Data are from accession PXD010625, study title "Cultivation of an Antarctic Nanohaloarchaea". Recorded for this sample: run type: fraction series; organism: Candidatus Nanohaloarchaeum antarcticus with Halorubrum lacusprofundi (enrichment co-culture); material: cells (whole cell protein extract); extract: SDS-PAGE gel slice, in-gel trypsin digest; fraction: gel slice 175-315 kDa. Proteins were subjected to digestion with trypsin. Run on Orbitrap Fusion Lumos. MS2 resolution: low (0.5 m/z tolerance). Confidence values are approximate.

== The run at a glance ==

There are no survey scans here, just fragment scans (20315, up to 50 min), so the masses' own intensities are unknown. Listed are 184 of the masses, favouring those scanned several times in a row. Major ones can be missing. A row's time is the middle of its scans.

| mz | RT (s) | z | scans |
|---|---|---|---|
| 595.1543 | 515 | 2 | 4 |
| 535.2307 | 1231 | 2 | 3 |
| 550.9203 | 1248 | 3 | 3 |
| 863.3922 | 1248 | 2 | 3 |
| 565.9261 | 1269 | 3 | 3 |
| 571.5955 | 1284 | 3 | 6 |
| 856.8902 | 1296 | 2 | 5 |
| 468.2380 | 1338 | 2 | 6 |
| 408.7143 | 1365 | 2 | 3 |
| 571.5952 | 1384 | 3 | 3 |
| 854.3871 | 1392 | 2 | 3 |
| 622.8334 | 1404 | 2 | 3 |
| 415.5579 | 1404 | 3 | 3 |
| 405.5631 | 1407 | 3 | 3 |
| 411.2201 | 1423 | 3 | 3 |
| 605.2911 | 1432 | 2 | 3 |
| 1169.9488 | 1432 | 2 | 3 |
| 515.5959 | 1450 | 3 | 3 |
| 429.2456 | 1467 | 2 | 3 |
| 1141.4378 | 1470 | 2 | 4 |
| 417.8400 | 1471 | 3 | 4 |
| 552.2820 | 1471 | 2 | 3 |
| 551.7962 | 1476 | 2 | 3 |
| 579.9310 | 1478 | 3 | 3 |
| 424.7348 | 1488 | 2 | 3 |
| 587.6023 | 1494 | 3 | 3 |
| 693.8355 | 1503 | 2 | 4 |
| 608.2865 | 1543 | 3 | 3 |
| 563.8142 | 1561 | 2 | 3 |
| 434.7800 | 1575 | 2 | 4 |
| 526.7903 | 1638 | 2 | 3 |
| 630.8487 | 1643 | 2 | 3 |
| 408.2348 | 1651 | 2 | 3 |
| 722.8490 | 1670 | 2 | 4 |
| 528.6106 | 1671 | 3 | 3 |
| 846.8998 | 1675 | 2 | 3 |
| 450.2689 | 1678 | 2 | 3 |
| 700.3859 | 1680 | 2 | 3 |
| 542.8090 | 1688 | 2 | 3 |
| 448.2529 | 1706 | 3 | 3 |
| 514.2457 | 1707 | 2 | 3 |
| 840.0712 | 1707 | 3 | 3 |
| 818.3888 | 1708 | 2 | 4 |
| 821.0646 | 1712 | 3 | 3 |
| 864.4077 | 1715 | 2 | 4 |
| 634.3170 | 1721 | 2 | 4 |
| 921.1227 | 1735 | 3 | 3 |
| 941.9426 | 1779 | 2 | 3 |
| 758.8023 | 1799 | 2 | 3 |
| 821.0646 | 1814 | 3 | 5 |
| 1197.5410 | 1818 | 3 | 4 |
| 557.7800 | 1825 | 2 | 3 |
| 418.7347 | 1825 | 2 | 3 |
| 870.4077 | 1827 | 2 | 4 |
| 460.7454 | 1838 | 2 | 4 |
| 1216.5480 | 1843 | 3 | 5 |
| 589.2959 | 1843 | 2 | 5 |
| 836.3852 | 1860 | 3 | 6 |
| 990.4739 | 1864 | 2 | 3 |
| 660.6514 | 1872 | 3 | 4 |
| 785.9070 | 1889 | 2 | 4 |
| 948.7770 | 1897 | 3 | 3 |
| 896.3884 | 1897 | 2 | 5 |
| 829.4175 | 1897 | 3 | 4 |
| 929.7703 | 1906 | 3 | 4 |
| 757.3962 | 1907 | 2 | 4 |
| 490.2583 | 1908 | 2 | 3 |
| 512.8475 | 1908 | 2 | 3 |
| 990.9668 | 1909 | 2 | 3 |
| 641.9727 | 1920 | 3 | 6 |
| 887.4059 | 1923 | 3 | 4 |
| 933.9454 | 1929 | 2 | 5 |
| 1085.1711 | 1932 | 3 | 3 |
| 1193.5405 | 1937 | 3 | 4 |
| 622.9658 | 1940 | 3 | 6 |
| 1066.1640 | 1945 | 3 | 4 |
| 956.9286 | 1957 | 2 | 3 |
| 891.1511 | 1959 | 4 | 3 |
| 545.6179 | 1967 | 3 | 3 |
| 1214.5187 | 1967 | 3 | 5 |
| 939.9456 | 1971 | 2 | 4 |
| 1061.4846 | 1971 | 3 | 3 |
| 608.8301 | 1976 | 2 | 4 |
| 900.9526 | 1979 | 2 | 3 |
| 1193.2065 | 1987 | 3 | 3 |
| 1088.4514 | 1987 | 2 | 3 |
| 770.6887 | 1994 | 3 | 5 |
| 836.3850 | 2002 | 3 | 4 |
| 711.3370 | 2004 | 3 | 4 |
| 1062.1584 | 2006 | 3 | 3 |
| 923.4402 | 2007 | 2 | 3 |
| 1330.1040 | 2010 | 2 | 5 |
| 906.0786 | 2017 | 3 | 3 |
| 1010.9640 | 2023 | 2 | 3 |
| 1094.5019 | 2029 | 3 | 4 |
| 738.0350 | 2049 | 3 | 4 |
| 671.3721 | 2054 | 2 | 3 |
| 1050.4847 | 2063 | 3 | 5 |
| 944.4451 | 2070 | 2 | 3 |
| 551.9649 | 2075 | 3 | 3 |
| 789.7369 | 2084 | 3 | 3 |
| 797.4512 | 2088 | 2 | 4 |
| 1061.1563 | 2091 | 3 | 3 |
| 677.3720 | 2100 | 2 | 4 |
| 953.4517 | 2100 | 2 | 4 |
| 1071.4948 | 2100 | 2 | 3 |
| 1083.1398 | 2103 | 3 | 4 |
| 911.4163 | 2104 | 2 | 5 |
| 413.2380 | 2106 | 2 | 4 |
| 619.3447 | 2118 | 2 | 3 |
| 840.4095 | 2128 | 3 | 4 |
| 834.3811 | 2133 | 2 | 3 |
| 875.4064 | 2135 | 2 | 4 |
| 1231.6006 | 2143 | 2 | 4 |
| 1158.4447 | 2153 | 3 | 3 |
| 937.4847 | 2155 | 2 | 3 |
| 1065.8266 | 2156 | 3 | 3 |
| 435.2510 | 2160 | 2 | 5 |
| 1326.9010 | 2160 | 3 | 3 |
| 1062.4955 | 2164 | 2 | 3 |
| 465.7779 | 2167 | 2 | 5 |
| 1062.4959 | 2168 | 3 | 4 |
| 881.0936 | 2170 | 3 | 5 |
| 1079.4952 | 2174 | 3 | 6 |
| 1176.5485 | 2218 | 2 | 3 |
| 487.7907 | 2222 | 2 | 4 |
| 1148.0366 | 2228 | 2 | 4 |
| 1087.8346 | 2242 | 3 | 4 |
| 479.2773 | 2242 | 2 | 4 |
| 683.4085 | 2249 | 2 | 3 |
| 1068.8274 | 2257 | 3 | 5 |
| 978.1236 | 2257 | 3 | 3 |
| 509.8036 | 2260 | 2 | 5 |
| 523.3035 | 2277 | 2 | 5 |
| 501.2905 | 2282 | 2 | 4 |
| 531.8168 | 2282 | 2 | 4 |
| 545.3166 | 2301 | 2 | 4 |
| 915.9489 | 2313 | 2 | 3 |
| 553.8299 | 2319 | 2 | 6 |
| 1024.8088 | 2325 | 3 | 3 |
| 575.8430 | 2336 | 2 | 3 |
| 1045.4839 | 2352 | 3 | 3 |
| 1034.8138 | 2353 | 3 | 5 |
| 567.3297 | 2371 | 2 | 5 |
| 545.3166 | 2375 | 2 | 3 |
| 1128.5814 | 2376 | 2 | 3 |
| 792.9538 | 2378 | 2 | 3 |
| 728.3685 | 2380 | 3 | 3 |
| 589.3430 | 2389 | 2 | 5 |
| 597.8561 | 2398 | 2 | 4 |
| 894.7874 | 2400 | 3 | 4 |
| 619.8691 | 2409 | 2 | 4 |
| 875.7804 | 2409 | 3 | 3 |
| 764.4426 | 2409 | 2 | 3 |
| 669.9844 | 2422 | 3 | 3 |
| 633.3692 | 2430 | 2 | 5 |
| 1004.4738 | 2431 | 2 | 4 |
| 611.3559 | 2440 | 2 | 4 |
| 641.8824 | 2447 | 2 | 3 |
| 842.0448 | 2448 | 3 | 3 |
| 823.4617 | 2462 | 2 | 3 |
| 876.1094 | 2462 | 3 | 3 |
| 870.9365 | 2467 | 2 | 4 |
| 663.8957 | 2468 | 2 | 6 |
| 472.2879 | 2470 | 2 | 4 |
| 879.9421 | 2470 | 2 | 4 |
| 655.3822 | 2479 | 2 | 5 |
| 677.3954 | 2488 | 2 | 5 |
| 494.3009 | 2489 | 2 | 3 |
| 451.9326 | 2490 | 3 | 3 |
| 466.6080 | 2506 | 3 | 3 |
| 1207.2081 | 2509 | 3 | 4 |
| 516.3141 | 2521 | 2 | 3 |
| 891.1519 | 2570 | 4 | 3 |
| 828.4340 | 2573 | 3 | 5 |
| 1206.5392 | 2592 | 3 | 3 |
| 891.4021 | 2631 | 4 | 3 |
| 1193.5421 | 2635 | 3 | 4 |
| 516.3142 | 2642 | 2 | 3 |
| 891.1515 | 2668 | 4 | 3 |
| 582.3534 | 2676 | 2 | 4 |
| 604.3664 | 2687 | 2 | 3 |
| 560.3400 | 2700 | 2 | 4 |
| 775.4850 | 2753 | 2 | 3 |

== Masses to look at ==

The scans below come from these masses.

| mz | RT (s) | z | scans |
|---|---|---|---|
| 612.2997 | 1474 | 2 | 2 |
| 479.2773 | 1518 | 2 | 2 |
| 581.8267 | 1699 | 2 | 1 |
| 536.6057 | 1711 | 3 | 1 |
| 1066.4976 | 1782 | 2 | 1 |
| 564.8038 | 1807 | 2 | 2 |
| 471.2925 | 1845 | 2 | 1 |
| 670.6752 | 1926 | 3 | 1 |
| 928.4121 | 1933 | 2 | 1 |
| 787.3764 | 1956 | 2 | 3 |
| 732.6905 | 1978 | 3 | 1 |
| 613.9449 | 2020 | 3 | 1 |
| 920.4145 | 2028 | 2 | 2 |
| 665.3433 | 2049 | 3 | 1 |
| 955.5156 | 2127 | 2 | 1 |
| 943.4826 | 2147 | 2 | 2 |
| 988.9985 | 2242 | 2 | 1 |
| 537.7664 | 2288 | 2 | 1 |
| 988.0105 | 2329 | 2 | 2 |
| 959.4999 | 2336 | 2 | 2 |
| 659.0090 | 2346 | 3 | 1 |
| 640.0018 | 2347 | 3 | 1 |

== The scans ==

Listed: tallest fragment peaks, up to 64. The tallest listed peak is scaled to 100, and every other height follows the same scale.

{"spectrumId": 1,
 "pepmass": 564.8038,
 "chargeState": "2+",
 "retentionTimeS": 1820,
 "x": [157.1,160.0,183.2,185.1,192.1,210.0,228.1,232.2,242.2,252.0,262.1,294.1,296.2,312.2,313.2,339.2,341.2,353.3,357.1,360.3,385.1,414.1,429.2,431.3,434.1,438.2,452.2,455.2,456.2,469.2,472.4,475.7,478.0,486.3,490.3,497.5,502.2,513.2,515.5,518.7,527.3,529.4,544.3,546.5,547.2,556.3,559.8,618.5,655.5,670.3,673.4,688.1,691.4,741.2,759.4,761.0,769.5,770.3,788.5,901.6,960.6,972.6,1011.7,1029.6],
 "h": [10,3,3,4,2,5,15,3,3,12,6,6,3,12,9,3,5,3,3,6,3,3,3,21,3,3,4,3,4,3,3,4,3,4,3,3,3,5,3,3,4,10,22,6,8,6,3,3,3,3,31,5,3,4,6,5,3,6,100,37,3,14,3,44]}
Annotation: b2 (157.1) | b3 (228.1) | y2 (232.2) | b4 (341.2) | y3 (360.3) | y4 (431.3) | b5 (456.2) | y5-NH3 (527.3) | y5 (544.3) | y6-H2O (655.5) | y6 (673.4) | b8 (769.5) | y7-H2O (770.3) | y7 (788.5) | y8 (901.6) | y9 (972.6) | y10 (1029.6)
Ranked matches:
1. VGALDELAQGR | 99%

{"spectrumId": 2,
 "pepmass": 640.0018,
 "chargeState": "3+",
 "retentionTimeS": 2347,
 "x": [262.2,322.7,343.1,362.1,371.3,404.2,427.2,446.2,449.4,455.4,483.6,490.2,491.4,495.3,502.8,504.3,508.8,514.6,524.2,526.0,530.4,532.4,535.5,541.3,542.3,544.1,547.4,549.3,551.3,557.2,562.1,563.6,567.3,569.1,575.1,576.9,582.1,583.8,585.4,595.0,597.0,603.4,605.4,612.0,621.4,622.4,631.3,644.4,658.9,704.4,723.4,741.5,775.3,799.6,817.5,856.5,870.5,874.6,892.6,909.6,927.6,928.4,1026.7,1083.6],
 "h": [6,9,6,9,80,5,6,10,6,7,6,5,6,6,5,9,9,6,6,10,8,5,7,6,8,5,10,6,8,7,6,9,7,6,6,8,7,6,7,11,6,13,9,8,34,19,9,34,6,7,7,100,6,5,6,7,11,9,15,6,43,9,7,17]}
Annotation: y6++ (322.7) | y7++ (371.3) | y4 (446.2) | y5-NH3 (530.4) | y11++ (542.3) | y5 (547.4) | b6-H2O (605.4) | y6 (644.4) | b7-H2O (704.4) | y7-H2O (723.4) | y7 (741.5) | b8-H2O (817.5) | y8 (870.5) | b9-H2O (874.6) | b9 (892.6) | y9-H2O (909.6) | y9 (927.6) | y9 isotope (928.4) | y10 (1026.7) | y11 (1083.6)
Ranked matches:
1. SSSVFDVLGVGEPPTAISR | 99%

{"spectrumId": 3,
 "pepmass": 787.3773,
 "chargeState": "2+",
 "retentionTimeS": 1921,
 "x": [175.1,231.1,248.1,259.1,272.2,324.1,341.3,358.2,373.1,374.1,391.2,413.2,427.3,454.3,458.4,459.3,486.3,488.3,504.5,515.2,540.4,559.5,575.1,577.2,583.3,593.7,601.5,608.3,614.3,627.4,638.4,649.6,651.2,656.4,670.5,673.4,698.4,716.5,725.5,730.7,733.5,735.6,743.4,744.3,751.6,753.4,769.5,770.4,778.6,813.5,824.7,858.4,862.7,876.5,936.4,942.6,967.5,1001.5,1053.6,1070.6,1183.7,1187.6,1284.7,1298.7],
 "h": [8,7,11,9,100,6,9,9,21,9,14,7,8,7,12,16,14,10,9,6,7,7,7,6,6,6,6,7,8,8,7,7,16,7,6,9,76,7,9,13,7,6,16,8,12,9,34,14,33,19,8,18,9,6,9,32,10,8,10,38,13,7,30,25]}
Annotation: y1 (175.1) | a2 (248.1) | b2-NH3 (259.1) | y2 (272.2) | b3-H2O (373.1) | b3 (391.2) | b4-H2O (486.3) | y4 (488.3) | y5 (601.5) | b5-H2O (614.3) | y6 (698.4) | a6 (733.5) | b6-H2O (743.4) | prec-H2O++ (778.6) | y7 (813.5) | b7-H2O (858.4) | b7 (876.5) | y8 (942.6) | y9-NH3 (1053.6) | y9 (1070.6) | y10 (1183.7) | b10 (1187.6) | b11-H2O (1284.7) | y11 (1298.7)
Ranked matches:
1. QFDIQEDPITDPR | 99%

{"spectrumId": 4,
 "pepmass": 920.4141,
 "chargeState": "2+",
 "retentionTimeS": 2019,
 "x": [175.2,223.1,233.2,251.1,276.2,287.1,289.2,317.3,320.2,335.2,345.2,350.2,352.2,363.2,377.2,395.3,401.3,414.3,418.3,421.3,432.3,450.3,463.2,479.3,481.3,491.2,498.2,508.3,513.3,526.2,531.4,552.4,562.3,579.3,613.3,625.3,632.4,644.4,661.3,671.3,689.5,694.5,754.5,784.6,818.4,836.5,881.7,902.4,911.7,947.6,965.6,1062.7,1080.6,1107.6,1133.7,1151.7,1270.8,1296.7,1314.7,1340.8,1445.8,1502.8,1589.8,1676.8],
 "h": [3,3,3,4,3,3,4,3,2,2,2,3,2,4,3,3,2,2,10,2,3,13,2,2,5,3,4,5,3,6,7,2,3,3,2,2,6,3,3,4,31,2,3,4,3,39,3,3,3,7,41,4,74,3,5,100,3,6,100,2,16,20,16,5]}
Annotation: y1 (175.2) | a2 (223.1) | b2-H2O (233.2) | b2 (251.1) | y3 (317.3) | b3-H2O (320.2) | b4-H2O (377.2) | b4 (395.3) | y4-NH3 (401.3) | y4 (418.3) | a5 (498.2) | b5-H2O (508.3) | y5-H2O (513.3) | b5 (526.2) | y5 (531.4) | y6 (632.4) | a6 (661.3) | b6-H2O (671.3) | y7 (689.5) | y8-H2O (818.4) | y8 (836.5) | prec-H2O++ (911.7) | y9-H2O (947.6) | y9 (965.6) | y10-H2O (1062.7) | y10 (1080.6) | y11 (1151.7) | y12-H2O (1296.7) | y12 (1314.7) | y13 (1445.8) | y14 (1502.8) | y15 (1589.8) | y16 (1676.8)
Ranked matches:
1. YSSGMYADEFGTITAAR | 99%

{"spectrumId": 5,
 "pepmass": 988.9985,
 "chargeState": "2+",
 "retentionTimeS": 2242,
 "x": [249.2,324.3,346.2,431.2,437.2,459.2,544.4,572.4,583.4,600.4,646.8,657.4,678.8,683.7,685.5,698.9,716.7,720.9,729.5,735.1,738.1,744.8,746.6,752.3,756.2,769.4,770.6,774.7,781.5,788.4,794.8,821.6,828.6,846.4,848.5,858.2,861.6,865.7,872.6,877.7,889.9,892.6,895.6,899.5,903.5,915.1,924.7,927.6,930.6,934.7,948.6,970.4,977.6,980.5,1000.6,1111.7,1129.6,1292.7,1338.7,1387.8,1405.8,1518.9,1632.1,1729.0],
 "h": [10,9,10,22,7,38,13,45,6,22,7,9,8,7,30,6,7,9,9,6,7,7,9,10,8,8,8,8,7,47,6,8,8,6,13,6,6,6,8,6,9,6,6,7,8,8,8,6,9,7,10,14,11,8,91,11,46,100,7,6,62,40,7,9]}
Annotation: b2 (249.2) | b3 (346.2) | a4 (431.2) | b4 (459.2) | a5 (544.4) | b5 (572.4) | y6-NH3 (583.4) | y6 (600.4) | y12++ (646.8) | a6 (657.4) | b6 (685.5) | y8 (788.4) | b7 (848.5) | y9 (903.5) | y17-H2O++ (924.7) | b8 (977.6) | y10 (1000.6) | y11 (1129.6) | y12 (1292.7) | y13-H2O (1387.8) | y13 (1405.8) | y14 (1518.9) | y16 (1729.0)
Ranked matches:
1. [Gln->pyro-Glu]-QHPILLYEPDGMPGTLGR | 99%

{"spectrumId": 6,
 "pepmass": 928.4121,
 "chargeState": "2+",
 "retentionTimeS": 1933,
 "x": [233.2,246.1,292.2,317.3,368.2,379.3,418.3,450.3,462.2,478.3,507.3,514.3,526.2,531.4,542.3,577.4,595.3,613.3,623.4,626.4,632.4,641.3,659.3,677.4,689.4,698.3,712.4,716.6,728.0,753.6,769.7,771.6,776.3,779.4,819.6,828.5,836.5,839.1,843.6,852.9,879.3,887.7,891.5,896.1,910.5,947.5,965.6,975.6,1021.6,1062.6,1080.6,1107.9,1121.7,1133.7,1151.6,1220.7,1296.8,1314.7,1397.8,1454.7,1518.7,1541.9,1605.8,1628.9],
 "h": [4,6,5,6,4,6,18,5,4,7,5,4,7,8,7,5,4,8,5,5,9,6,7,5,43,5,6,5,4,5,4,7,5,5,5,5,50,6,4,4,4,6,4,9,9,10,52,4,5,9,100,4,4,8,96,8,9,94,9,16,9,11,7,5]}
Relative to scan 4, the neutral mass is about 16.00 Da heavier. Shared peaks include scan 4's y5, y6, y7, y8, y9, y10, y11 and y12. Moved by the same mass: scan 4's b5 to 542.3, y14 to 1518.7, y15 to 1605.8.
Annotation: b2-H2O (233.2) | y2 (246.1) | y3 (317.3) | y4 (418.3) | y5 (531.4) | b5 (542.3) | y6 (632.4) | a6 (677.4) | y7 (689.4) | b7 (776.3) | y8-NH3 (819.6) | y8 (836.5) | b8 (891.5) | y9-H2O (947.5) | y9 (965.6) | y10-H2O (1062.6) | y10 (1080.6) | y11-H2O (1133.7) | y11 (1151.6) | y12-H2O (1296.8) | y12 (1314.7) | y14 (1518.7) | y15 (1605.8)
Ranked matches:
1. YSSGM[Oxidation]YADEFGTITAAR | 99%

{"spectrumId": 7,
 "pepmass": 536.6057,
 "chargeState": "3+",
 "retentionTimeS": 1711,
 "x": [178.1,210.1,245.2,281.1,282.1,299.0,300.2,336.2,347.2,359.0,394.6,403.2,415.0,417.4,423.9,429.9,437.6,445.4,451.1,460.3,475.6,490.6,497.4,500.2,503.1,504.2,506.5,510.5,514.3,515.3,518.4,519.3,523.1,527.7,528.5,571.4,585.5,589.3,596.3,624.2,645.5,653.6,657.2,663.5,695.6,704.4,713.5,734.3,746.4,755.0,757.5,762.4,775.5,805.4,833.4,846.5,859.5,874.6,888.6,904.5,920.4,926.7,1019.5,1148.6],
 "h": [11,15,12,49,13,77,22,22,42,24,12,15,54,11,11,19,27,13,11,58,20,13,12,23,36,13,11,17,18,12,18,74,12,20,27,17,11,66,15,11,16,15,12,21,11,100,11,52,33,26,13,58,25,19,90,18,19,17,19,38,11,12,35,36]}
Annotation: b3++ (210.1) | b2-H2O (245.2) | y3 (347.2) | b7++ (417.4) | y8++ (423.9) | y4 (460.3) | b9++ (510.5) | y5-H2O (571.4) | y5 (589.3) | y6 (704.4) | y13++ (755.0) | b6 (762.4) | y7 (775.5) | b7 (833.4) | y8 (846.5) | b8 (904.5) | b9 (1019.5) | b10 (1148.6)
Ranked matches:
1. VYRDLDAADELTAR | 99%

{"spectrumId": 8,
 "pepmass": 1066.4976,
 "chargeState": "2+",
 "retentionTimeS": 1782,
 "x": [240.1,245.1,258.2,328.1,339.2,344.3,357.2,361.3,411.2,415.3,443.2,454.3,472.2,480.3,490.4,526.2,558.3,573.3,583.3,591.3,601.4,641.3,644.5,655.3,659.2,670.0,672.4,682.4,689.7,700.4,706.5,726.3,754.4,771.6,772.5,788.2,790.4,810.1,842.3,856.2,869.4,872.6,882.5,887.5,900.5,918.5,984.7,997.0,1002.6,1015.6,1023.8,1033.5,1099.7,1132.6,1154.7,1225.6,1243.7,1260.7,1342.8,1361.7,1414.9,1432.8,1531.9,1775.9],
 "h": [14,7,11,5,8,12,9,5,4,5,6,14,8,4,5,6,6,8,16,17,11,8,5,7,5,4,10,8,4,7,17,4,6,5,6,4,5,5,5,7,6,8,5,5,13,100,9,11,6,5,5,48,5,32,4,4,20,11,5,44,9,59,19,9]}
Annotation: b2-H2O (240.1) | b2 (258.2) | b3-H2O (339.2) | y3-NH3 (344.3) | b3 (357.2) | y3 (361.3) | b4-H2O (454.3) | b4 (472.2) | y4 (490.4) | a5 (573.3) | b5-H2O (583.3) | y5 (591.3) | b5 (601.4) | a6 (672.4) | b6-H2O (682.4) | b6 (700.4) | y6 (706.5) | b7-NH3 (754.4) | b8 (872.6) | y8-H2O (900.5) | y8 (918.5) | y9-H2O (1015.6) | y9 (1033.5) | b10 (1099.7) | y10 (1132.6) | y11-NH3 (1243.7) | y11 (1260.7) | y12 (1361.7) | y13 (1432.8) | y14 (1531.9) | y16 (1775.9)
Ranked matches:
1. EQVDEVATQVDPDDTETLK | 99%

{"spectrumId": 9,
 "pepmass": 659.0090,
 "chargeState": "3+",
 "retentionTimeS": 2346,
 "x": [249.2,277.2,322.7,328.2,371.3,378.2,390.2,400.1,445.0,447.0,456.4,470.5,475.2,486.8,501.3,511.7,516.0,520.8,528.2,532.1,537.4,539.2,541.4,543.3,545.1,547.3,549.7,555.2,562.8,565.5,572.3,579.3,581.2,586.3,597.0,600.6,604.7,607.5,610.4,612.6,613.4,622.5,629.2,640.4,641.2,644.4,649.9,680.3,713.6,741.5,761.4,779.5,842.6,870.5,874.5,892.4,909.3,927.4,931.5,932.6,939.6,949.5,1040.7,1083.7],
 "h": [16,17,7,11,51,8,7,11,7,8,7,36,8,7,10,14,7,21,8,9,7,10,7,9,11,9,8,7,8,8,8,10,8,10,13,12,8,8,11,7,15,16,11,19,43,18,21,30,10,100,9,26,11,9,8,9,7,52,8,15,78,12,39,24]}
Relative to scan 2, the neutral mass is about 57.02 Da heavier. The peaks in common include that scan's y5, y6, y6++, y7, y7++, y8, y9 and y11. Shifted by that mass: scan 2's b9 to 949.5.
Annotation: y6++ (322.7) | y7++ (371.3) | b9++ (475.2) | b10-H2O++ (516.0) | a5 (537.4) | y5 (547.3) | y6 (644.4) | b6 (680.3) | y7 (741.5) | b7-H2O (761.4) | y15++ (779.5) | y8 (870.5) | b8 (892.4) | y9 (927.4) | b9-H2O (931.5) | b9 (949.5) | y11 (1083.7)
Ranked matches:
1. [Carbamidomethyl]-SSSVFDVLGVGEPPTAISR | 55%
2. SSSVFD[Carbamidomethyl]VLGVGEPPTAISR | 10%
The site of the modification is ambiguous.

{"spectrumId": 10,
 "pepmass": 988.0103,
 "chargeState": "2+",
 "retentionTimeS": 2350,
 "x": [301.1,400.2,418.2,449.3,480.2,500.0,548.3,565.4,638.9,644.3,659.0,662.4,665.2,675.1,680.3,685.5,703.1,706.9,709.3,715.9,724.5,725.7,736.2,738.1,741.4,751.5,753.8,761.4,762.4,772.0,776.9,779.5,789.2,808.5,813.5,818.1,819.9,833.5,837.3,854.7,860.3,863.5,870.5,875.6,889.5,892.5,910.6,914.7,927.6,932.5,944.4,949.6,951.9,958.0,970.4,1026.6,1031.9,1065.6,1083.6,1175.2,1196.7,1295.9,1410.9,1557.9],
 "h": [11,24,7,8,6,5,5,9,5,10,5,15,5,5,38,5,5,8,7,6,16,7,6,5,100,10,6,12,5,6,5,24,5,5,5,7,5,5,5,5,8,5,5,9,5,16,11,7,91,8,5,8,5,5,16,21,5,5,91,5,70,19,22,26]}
Annotation: b3-H2O (301.1) | b4-H2O (400.2) | b4 (418.2) | b5 (565.4) | y6 (644.3) | b6-H2O (662.4) | b6 (680.3) | y7-NH3 (724.5) | y7-NH3 isotope (725.7) | y7 (741.4) | a7 (751.5) | b7-H2O (761.4) | b7-H2O isotope (762.4) | b7 (779.5) | y8 (870.5) | b8 (892.5) | y9-NH3 (910.6) | y9 (927.6) | b9 (949.6) | y10 (1026.6) | y11-H2O (1065.6) | y11 (1083.6) | y12 (1196.7) | y13 (1295.9) | y14 (1410.9) | y15 (1557.9)
Ranked matches:
1. [Carbamidomethyl]-SSSVFDVLGVGEPPTAISR | 45%

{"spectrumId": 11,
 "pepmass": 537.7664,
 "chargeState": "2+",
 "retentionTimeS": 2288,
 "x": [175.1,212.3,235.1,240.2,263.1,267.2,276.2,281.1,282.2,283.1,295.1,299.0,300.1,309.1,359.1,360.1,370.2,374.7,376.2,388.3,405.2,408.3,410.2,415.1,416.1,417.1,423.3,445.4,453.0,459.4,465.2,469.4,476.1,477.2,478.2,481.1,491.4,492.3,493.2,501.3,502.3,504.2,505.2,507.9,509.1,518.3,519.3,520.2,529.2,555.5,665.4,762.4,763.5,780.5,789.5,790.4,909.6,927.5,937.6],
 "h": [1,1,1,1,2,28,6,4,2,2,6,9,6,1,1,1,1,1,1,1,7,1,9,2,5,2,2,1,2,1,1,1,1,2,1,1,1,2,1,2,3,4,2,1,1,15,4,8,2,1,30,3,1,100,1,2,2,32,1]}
Annotation: a2 (267.2) | y2 (276.2) | b2 (295.1) | y3 (405.2) | b3 (410.2) | y4-NH3 (501.3) | y4 (518.3) | y4 isotope (519.3) | y5 (665.4) | y6-H2O (762.4) | y6-H2O isotope (763.5) | y6 (780.5) | y7 (927.5)
Ranked matches:
1. FFDFLETR | 99%

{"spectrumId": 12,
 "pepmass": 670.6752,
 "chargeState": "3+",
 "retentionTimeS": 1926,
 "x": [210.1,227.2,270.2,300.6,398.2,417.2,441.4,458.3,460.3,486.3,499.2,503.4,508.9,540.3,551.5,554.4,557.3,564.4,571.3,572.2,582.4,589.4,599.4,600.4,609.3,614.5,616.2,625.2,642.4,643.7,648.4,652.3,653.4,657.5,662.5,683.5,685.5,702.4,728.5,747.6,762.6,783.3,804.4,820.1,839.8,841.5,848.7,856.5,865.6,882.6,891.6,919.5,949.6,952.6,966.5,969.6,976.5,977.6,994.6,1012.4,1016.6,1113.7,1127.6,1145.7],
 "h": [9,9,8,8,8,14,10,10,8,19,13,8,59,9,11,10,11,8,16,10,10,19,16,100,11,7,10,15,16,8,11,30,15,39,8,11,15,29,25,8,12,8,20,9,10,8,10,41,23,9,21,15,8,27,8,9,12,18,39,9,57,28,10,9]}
Annotation: y6++ (300.6) | b4-H2O (458.3) | y9++ (460.3) | y5 (503.4) | y10++ (508.9) | y6-H2O (582.4) | b5 (589.4) | y6 (600.4) | b6 or y13-H2O++ (702.4) | y7 (747.6) | b14++ (783.3) | y8 (804.4) | b7 (865.6) | y9 (919.5) | b8 (994.6) | y10 (1016.6) | y11-H2O (1127.6) | y11 (1145.7)
Ranked matches:
1. QHPILLYEPDGM[Oxidation]PGTLGR | 99%

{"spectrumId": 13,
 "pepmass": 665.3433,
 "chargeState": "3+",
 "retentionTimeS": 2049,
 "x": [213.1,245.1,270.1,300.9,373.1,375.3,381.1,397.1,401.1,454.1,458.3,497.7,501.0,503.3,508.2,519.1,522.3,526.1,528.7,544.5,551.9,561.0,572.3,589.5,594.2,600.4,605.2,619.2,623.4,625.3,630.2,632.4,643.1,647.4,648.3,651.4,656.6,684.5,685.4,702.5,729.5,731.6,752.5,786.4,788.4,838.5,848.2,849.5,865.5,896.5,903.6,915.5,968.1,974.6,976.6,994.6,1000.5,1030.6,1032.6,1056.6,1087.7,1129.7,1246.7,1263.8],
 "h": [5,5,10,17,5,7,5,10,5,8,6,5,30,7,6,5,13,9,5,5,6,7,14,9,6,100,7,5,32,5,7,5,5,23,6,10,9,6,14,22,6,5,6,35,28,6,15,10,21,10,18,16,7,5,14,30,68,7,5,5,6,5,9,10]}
Relative to scan 12, this peptide measures about 16.00 Da lighter. Shared peaks include scan 12's b5, b7, b8, y5, y6 and y6++. Shifted by that mass, divided by the ion's charge: that scan's y7 to 731.6, y8 to 788.4, y9 to 903.6, y10 to 1000.5, y10++ to 501.0.
Annotation: y6++ (300.9) | b4-H2O (458.3) | y10++ (501.0) | y5 (503.3) | b5-NH3 (572.3) | b5 (589.5) | y6 (600.4) | b11++ (632.4) | b6-H2O (684.5) | b6-NH3 (685.4) | b6 (702.5) | y7 (731.6) | y8 (788.4) | b7 (865.5) | y9 (903.6) | b8-H2O (976.6) | b8 (994.6) | y10 (1000.5) | y11 (1129.7) | b11 (1263.8)
Ranked matches:
1. QHPILLYEPDGMPGTLGR | 99%

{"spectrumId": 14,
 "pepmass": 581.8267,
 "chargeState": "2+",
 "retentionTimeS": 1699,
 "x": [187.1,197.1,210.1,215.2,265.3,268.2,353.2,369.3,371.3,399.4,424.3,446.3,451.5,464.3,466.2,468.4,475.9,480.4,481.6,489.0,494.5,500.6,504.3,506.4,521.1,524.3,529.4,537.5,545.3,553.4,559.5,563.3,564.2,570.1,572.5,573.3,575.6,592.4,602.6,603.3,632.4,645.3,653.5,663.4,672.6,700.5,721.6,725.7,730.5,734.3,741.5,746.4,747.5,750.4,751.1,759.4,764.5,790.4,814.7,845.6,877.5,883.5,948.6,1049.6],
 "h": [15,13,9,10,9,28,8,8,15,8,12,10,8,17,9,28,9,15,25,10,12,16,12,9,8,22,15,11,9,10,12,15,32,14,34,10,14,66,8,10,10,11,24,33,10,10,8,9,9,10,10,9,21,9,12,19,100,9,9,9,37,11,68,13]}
Annotation: a2 or y2-NH3 (187.1) | b2-H2O (197.1) | b2 (215.2) | b3-H2O (268.2) | a4 (371.3) | b4 (399.4) | y4 (424.3) | b6-H2O (553.4) | prec-H2O++ (572.5) | y6 (592.4) | y7 (663.4) | b8-H2O (721.6) | y8-H2O (746.4) | y8-NH3 (747.5) | y8 (764.5) | y9 (877.5) | y10 (948.6) | y11 (1049.6)
Ranked matches:
1. LTAITAPAGYGK | 99%

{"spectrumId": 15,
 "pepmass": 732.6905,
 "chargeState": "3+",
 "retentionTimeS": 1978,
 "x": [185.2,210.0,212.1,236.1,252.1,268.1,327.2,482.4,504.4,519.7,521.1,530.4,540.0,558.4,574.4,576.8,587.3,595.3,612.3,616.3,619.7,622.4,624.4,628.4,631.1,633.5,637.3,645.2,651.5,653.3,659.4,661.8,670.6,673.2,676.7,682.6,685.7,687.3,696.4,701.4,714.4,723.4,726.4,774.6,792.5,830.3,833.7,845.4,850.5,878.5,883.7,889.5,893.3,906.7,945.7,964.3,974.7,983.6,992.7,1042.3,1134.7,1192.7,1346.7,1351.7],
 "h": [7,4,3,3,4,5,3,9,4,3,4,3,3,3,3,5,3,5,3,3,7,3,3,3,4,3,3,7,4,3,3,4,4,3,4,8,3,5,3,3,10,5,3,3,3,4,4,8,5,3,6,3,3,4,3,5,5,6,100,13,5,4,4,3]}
Annotation: a2 (185.2) | y4 (482.4) | y6 (682.6) | y7 (845.4) | b7 (850.5) | b15++ (906.7) | y8 (974.7) | y16++ (992.7) | y17++ (1042.3) | y9 (1134.7) | y11 (1346.7) | b11 (1351.7)
Ranked matches:
1. LVGC[Carbamidomethyl]TRYPDC[Carbamidomethyl]EYSLPLPR | 99%

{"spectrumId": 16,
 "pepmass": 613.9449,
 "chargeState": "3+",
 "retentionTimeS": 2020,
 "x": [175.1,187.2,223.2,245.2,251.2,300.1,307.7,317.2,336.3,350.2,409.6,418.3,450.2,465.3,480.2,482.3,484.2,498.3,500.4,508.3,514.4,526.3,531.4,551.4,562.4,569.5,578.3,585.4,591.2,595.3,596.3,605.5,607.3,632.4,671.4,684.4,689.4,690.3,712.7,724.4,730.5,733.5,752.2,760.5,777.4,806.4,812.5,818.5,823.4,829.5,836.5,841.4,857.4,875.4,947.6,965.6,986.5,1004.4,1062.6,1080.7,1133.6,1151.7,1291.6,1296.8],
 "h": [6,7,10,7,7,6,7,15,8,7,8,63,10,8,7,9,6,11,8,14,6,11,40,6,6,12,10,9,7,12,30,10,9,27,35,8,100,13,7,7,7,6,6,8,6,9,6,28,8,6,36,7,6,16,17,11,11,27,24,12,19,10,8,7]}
Same neutral mass as scan 4, at another charge and at about the same time. Recurring here: that scan's y4, y5, y6, y7, y8, y9, y10 and y11.
Annotation: y1 (175.1) | a2 (223.2) | b2 (251.2) | y3 (317.2) | y4 (418.3) | b5-H2O (508.3) | y5-NH3 (514.4) | b5 (526.3) | y5 (531.4) | y6 (632.4) | y7-H2O or b6-H2O (671.4) | y7 (689.4) | y7 isotope (690.3) | b7 (760.5) | y8-H2O (818.5) | y8 (836.5) | b8-H2O (857.4) | b8 (875.4) | y9-H2O (947.6) | y9 (965.6) | b9-H2O (986.5) | b9 (1004.4) | y10-H2O (1062.6) | y10 (1080.7) | y11 (1151.7) | b12-H2O (1291.6) | y12-H2O (1296.8)
Ranked matches:
1. YSSGMYADEFGTITAAR | 99%

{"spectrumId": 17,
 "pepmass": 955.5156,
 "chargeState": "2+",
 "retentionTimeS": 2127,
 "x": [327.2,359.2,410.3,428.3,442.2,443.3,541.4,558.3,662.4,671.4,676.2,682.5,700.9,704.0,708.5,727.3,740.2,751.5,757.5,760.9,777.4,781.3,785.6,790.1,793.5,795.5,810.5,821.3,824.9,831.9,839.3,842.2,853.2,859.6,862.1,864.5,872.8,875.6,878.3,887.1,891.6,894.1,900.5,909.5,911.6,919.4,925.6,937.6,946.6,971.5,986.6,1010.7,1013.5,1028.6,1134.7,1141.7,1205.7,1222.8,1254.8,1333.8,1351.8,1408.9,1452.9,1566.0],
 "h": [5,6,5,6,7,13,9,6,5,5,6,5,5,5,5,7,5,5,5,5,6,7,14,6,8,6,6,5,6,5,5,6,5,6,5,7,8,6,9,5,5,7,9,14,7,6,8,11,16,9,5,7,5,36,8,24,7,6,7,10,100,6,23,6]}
Annotation: b4-H2O (327.2) | y5 (443.3) | b6-H2O or y6-NH3 (541.4) | y6 (558.3) | y7 (671.4) | b8-H2O (751.5) | y8 (785.6) | y9 (900.5) | prec-H2O++ (946.6) | y10 (971.5) | y11 (1028.6) | y12 (1141.7) | b13-NH3 (1222.8) | y13 (1254.8) | y14-H2O (1333.8) | y14 (1351.8) | y15 (1452.9) | y16 (1566.0)
Ranked matches:
1. VSSALTPILGADNLDGPAAK | 99%

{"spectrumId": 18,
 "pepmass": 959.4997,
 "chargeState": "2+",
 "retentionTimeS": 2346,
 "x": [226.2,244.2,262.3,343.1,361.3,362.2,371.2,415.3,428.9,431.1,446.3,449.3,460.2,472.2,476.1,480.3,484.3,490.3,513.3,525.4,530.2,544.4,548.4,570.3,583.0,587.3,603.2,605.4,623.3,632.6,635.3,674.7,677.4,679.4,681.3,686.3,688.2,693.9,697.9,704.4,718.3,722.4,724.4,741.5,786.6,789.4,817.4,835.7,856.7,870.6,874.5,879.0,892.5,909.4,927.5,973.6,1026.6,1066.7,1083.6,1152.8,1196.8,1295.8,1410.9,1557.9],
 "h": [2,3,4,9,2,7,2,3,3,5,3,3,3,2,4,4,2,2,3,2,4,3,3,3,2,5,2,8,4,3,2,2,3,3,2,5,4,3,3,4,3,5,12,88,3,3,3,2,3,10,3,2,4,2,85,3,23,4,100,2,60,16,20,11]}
Same neutral mass as scan 2, in a different charge state and at about the same time. Shared peaks include scan 2's b9, y4, y7, y8, y9, y10 and y11.
Annotation: b4-H2O (343.1) | b4 (361.3) | y4 (446.3) | a5 (480.3) | b5-H2O (490.3) | b6-H2O (605.4) | b6 (623.3) | b7-H2O (704.4) | b7 (722.4) | y7-NH3 (724.4) | y7 (741.5) | b8-H2O (817.4) | y8 (870.6) | b9-H2O (874.5) | b9 (892.5) | y9 (927.5) | b10-H2O (973.6) | y10 (1026.6) | y11 (1083.6) | y12 (1196.8) | y13 (1295.8) | y14 (1410.9) | y15 (1557.9)
Ranked matches:
1. SSSVFDVLGVGEPPTAISR | 99%

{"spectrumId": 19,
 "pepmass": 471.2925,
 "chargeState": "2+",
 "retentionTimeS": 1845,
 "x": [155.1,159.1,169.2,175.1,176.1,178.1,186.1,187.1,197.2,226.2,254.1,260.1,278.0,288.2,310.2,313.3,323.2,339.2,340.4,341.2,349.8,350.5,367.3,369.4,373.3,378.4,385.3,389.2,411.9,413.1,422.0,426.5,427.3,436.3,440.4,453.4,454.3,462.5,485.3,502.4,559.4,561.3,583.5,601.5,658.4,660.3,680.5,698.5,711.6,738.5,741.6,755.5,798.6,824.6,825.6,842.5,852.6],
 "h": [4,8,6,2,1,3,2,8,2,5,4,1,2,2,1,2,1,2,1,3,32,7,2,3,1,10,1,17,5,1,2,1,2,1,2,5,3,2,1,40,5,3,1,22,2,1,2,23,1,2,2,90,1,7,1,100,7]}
Annotation: a2 (159.1) | b2-H2O (169.2) | b2 (187.1) | b3-H2O (226.2) | a4 (313.3) | b4 (341.2) | y6++ (349.8) | y7++ (378.4) | y3 (389.2) | y8++ (422.0) | y4 (502.4) | y5 (601.5) | y6 (698.5) | y7-NH3 (738.5) | y7 (755.5) | y8-H2O (824.6) | y8-H2O isotope (825.6) | y8 (842.5)
Ranked matches:
1. VSGPVLTLR | 99%

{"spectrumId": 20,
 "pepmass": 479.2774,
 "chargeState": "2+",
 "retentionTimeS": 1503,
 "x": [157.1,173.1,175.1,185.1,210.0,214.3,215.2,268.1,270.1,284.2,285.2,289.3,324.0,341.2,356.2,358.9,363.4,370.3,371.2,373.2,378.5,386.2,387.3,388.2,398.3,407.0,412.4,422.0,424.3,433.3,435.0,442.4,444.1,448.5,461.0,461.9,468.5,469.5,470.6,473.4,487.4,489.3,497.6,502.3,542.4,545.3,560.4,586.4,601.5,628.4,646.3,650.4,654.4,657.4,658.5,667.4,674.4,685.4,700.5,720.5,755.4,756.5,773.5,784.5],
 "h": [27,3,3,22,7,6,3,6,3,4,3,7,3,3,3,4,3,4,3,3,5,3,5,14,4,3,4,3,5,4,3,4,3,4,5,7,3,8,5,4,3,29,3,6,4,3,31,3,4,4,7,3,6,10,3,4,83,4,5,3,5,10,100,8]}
Annotation: a2 or y1-H2O (157.1) | y1 (175.1) | b2 (185.1) | b3 (284.2) | y3 (289.3) | y4 (388.2) | b4 (398.3) | y5 (489.3) | y6 (560.4) | y7-NH3 (657.4) | y7-NH3 isotope (658.5) | y7 (674.4) | y8-NH3 (756.5) | y8 (773.5)
Ranked matches:
1. AIVNATVGGR | 99%

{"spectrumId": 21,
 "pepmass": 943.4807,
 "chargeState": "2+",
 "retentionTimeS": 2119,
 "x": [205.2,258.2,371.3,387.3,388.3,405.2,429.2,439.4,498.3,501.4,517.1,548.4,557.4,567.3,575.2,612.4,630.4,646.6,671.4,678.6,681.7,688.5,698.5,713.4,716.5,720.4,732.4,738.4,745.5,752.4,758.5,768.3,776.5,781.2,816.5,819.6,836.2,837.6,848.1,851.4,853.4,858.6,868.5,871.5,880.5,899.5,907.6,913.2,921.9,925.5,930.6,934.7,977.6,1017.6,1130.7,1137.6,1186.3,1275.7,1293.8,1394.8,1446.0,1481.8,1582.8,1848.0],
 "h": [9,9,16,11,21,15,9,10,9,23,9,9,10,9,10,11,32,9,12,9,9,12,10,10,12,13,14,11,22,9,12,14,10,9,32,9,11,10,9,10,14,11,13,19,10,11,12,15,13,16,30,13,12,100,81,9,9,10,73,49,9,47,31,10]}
Annotation: b2 (205.2) | y3-NH3 (371.3) | b4-H2O (387.3) | y3 (388.3) | b4 (405.2) | y4 (501.4) | y5-H2O (612.4) | y5 (630.4) | b7-H2O (738.4) | y6 (745.5) | y7 (816.5) | y8 (930.6) | prec-H2O++ (934.7) | y9 (1017.6) | y10 (1130.7) | y11 (1293.8) | y12 (1394.8) | y13 (1481.8) | y14 (1582.8)
Ranked matches:
1. FGVTSTYLSNADELQIK | 99%

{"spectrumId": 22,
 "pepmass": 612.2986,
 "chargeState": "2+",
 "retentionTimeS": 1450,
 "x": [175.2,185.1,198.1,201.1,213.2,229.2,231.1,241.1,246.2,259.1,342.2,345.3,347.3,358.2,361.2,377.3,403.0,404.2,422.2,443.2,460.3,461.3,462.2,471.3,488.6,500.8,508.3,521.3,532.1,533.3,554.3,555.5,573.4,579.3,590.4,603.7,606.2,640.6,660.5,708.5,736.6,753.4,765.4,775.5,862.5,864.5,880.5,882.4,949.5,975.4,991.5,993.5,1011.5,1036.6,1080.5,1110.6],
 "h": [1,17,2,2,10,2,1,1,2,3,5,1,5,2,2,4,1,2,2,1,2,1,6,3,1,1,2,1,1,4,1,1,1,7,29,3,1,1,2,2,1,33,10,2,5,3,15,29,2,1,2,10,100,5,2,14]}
Annotation: y1 (175.2) | a2 (185.1) | b2 (213.2) | y2 (246.2) | b3 (342.2) | y3 (347.3) | y7++ (377.3) | y4 (462.2) | b4 (471.3) | y5 (533.3) | y6 (590.4) | y7 (753.4) | y8-H2O (864.5) | y8 (882.4) | y9-H2O (993.5) | y9 (1011.5) | y10 (1110.6)
Ranked matches:
1. IVEEYGADTAR | 99%

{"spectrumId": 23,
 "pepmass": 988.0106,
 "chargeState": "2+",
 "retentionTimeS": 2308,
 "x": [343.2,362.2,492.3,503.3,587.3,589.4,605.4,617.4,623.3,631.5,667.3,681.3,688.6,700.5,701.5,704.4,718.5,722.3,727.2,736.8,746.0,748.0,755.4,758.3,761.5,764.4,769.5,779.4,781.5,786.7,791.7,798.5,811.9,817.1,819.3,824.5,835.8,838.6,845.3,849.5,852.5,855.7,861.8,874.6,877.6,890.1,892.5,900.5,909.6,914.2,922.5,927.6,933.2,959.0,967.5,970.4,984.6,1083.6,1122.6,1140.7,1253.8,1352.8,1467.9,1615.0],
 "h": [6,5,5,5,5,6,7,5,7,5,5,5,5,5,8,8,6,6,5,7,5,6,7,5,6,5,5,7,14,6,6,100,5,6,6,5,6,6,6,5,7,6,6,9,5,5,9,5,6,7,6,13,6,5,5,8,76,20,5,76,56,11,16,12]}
Annotation: none made
Ranked matches: no peptide assigned

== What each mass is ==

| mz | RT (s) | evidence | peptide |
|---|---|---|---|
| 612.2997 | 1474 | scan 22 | IVEEYGADTAR |
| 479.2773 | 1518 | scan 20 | AIVNATVGGR |
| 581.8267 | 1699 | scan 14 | LTAITAPAGYGK |
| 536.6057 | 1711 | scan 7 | VYRDLDAADELTAR |
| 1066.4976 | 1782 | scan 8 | EQVDEVATQVDPDDTETLK |
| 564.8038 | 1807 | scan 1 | VGALDELAQGR |
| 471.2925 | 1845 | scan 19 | VSGPVLTLR |
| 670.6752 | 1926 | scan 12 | QHPILLYEPDGM[Oxidation]PGTLGR |
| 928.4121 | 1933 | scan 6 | YSSGM[Oxidation]YADEFGTITAAR |
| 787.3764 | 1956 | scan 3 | QFDIQEDPITDPR |
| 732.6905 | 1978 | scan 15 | LVGC[Carbamidomethyl]TRYPDC[Carbamidomethyl]EYSLPLPR |
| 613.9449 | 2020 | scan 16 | YSSGMYADEFGTITAAR |
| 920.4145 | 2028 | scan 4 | YSSGMYADEFGTITAAR |
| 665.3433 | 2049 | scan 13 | QHPILLYEPDGMPGTLGR |
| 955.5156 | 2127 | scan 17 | VSSALTPILGADNLDGPAAK |
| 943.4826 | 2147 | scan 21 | FGVTSTYLSNADELQIK |
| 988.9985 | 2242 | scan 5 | [Gln->pyro-Glu]-QHPILLYEPDGMPGTLGR |
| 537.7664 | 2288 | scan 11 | FFDFLETR |
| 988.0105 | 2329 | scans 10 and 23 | [Carbamidomethyl]-SSSVFDVLGVGEPPTAISR (only a guess) |
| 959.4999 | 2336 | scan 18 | SSSVFDVLGVGEPPTAISR |
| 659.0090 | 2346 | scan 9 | [Carbamidomethyl]-SSSVFDVLGVGEPPTAISR (uncertain) |
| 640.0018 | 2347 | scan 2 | SSSVFDVLGVGEPPTAISR |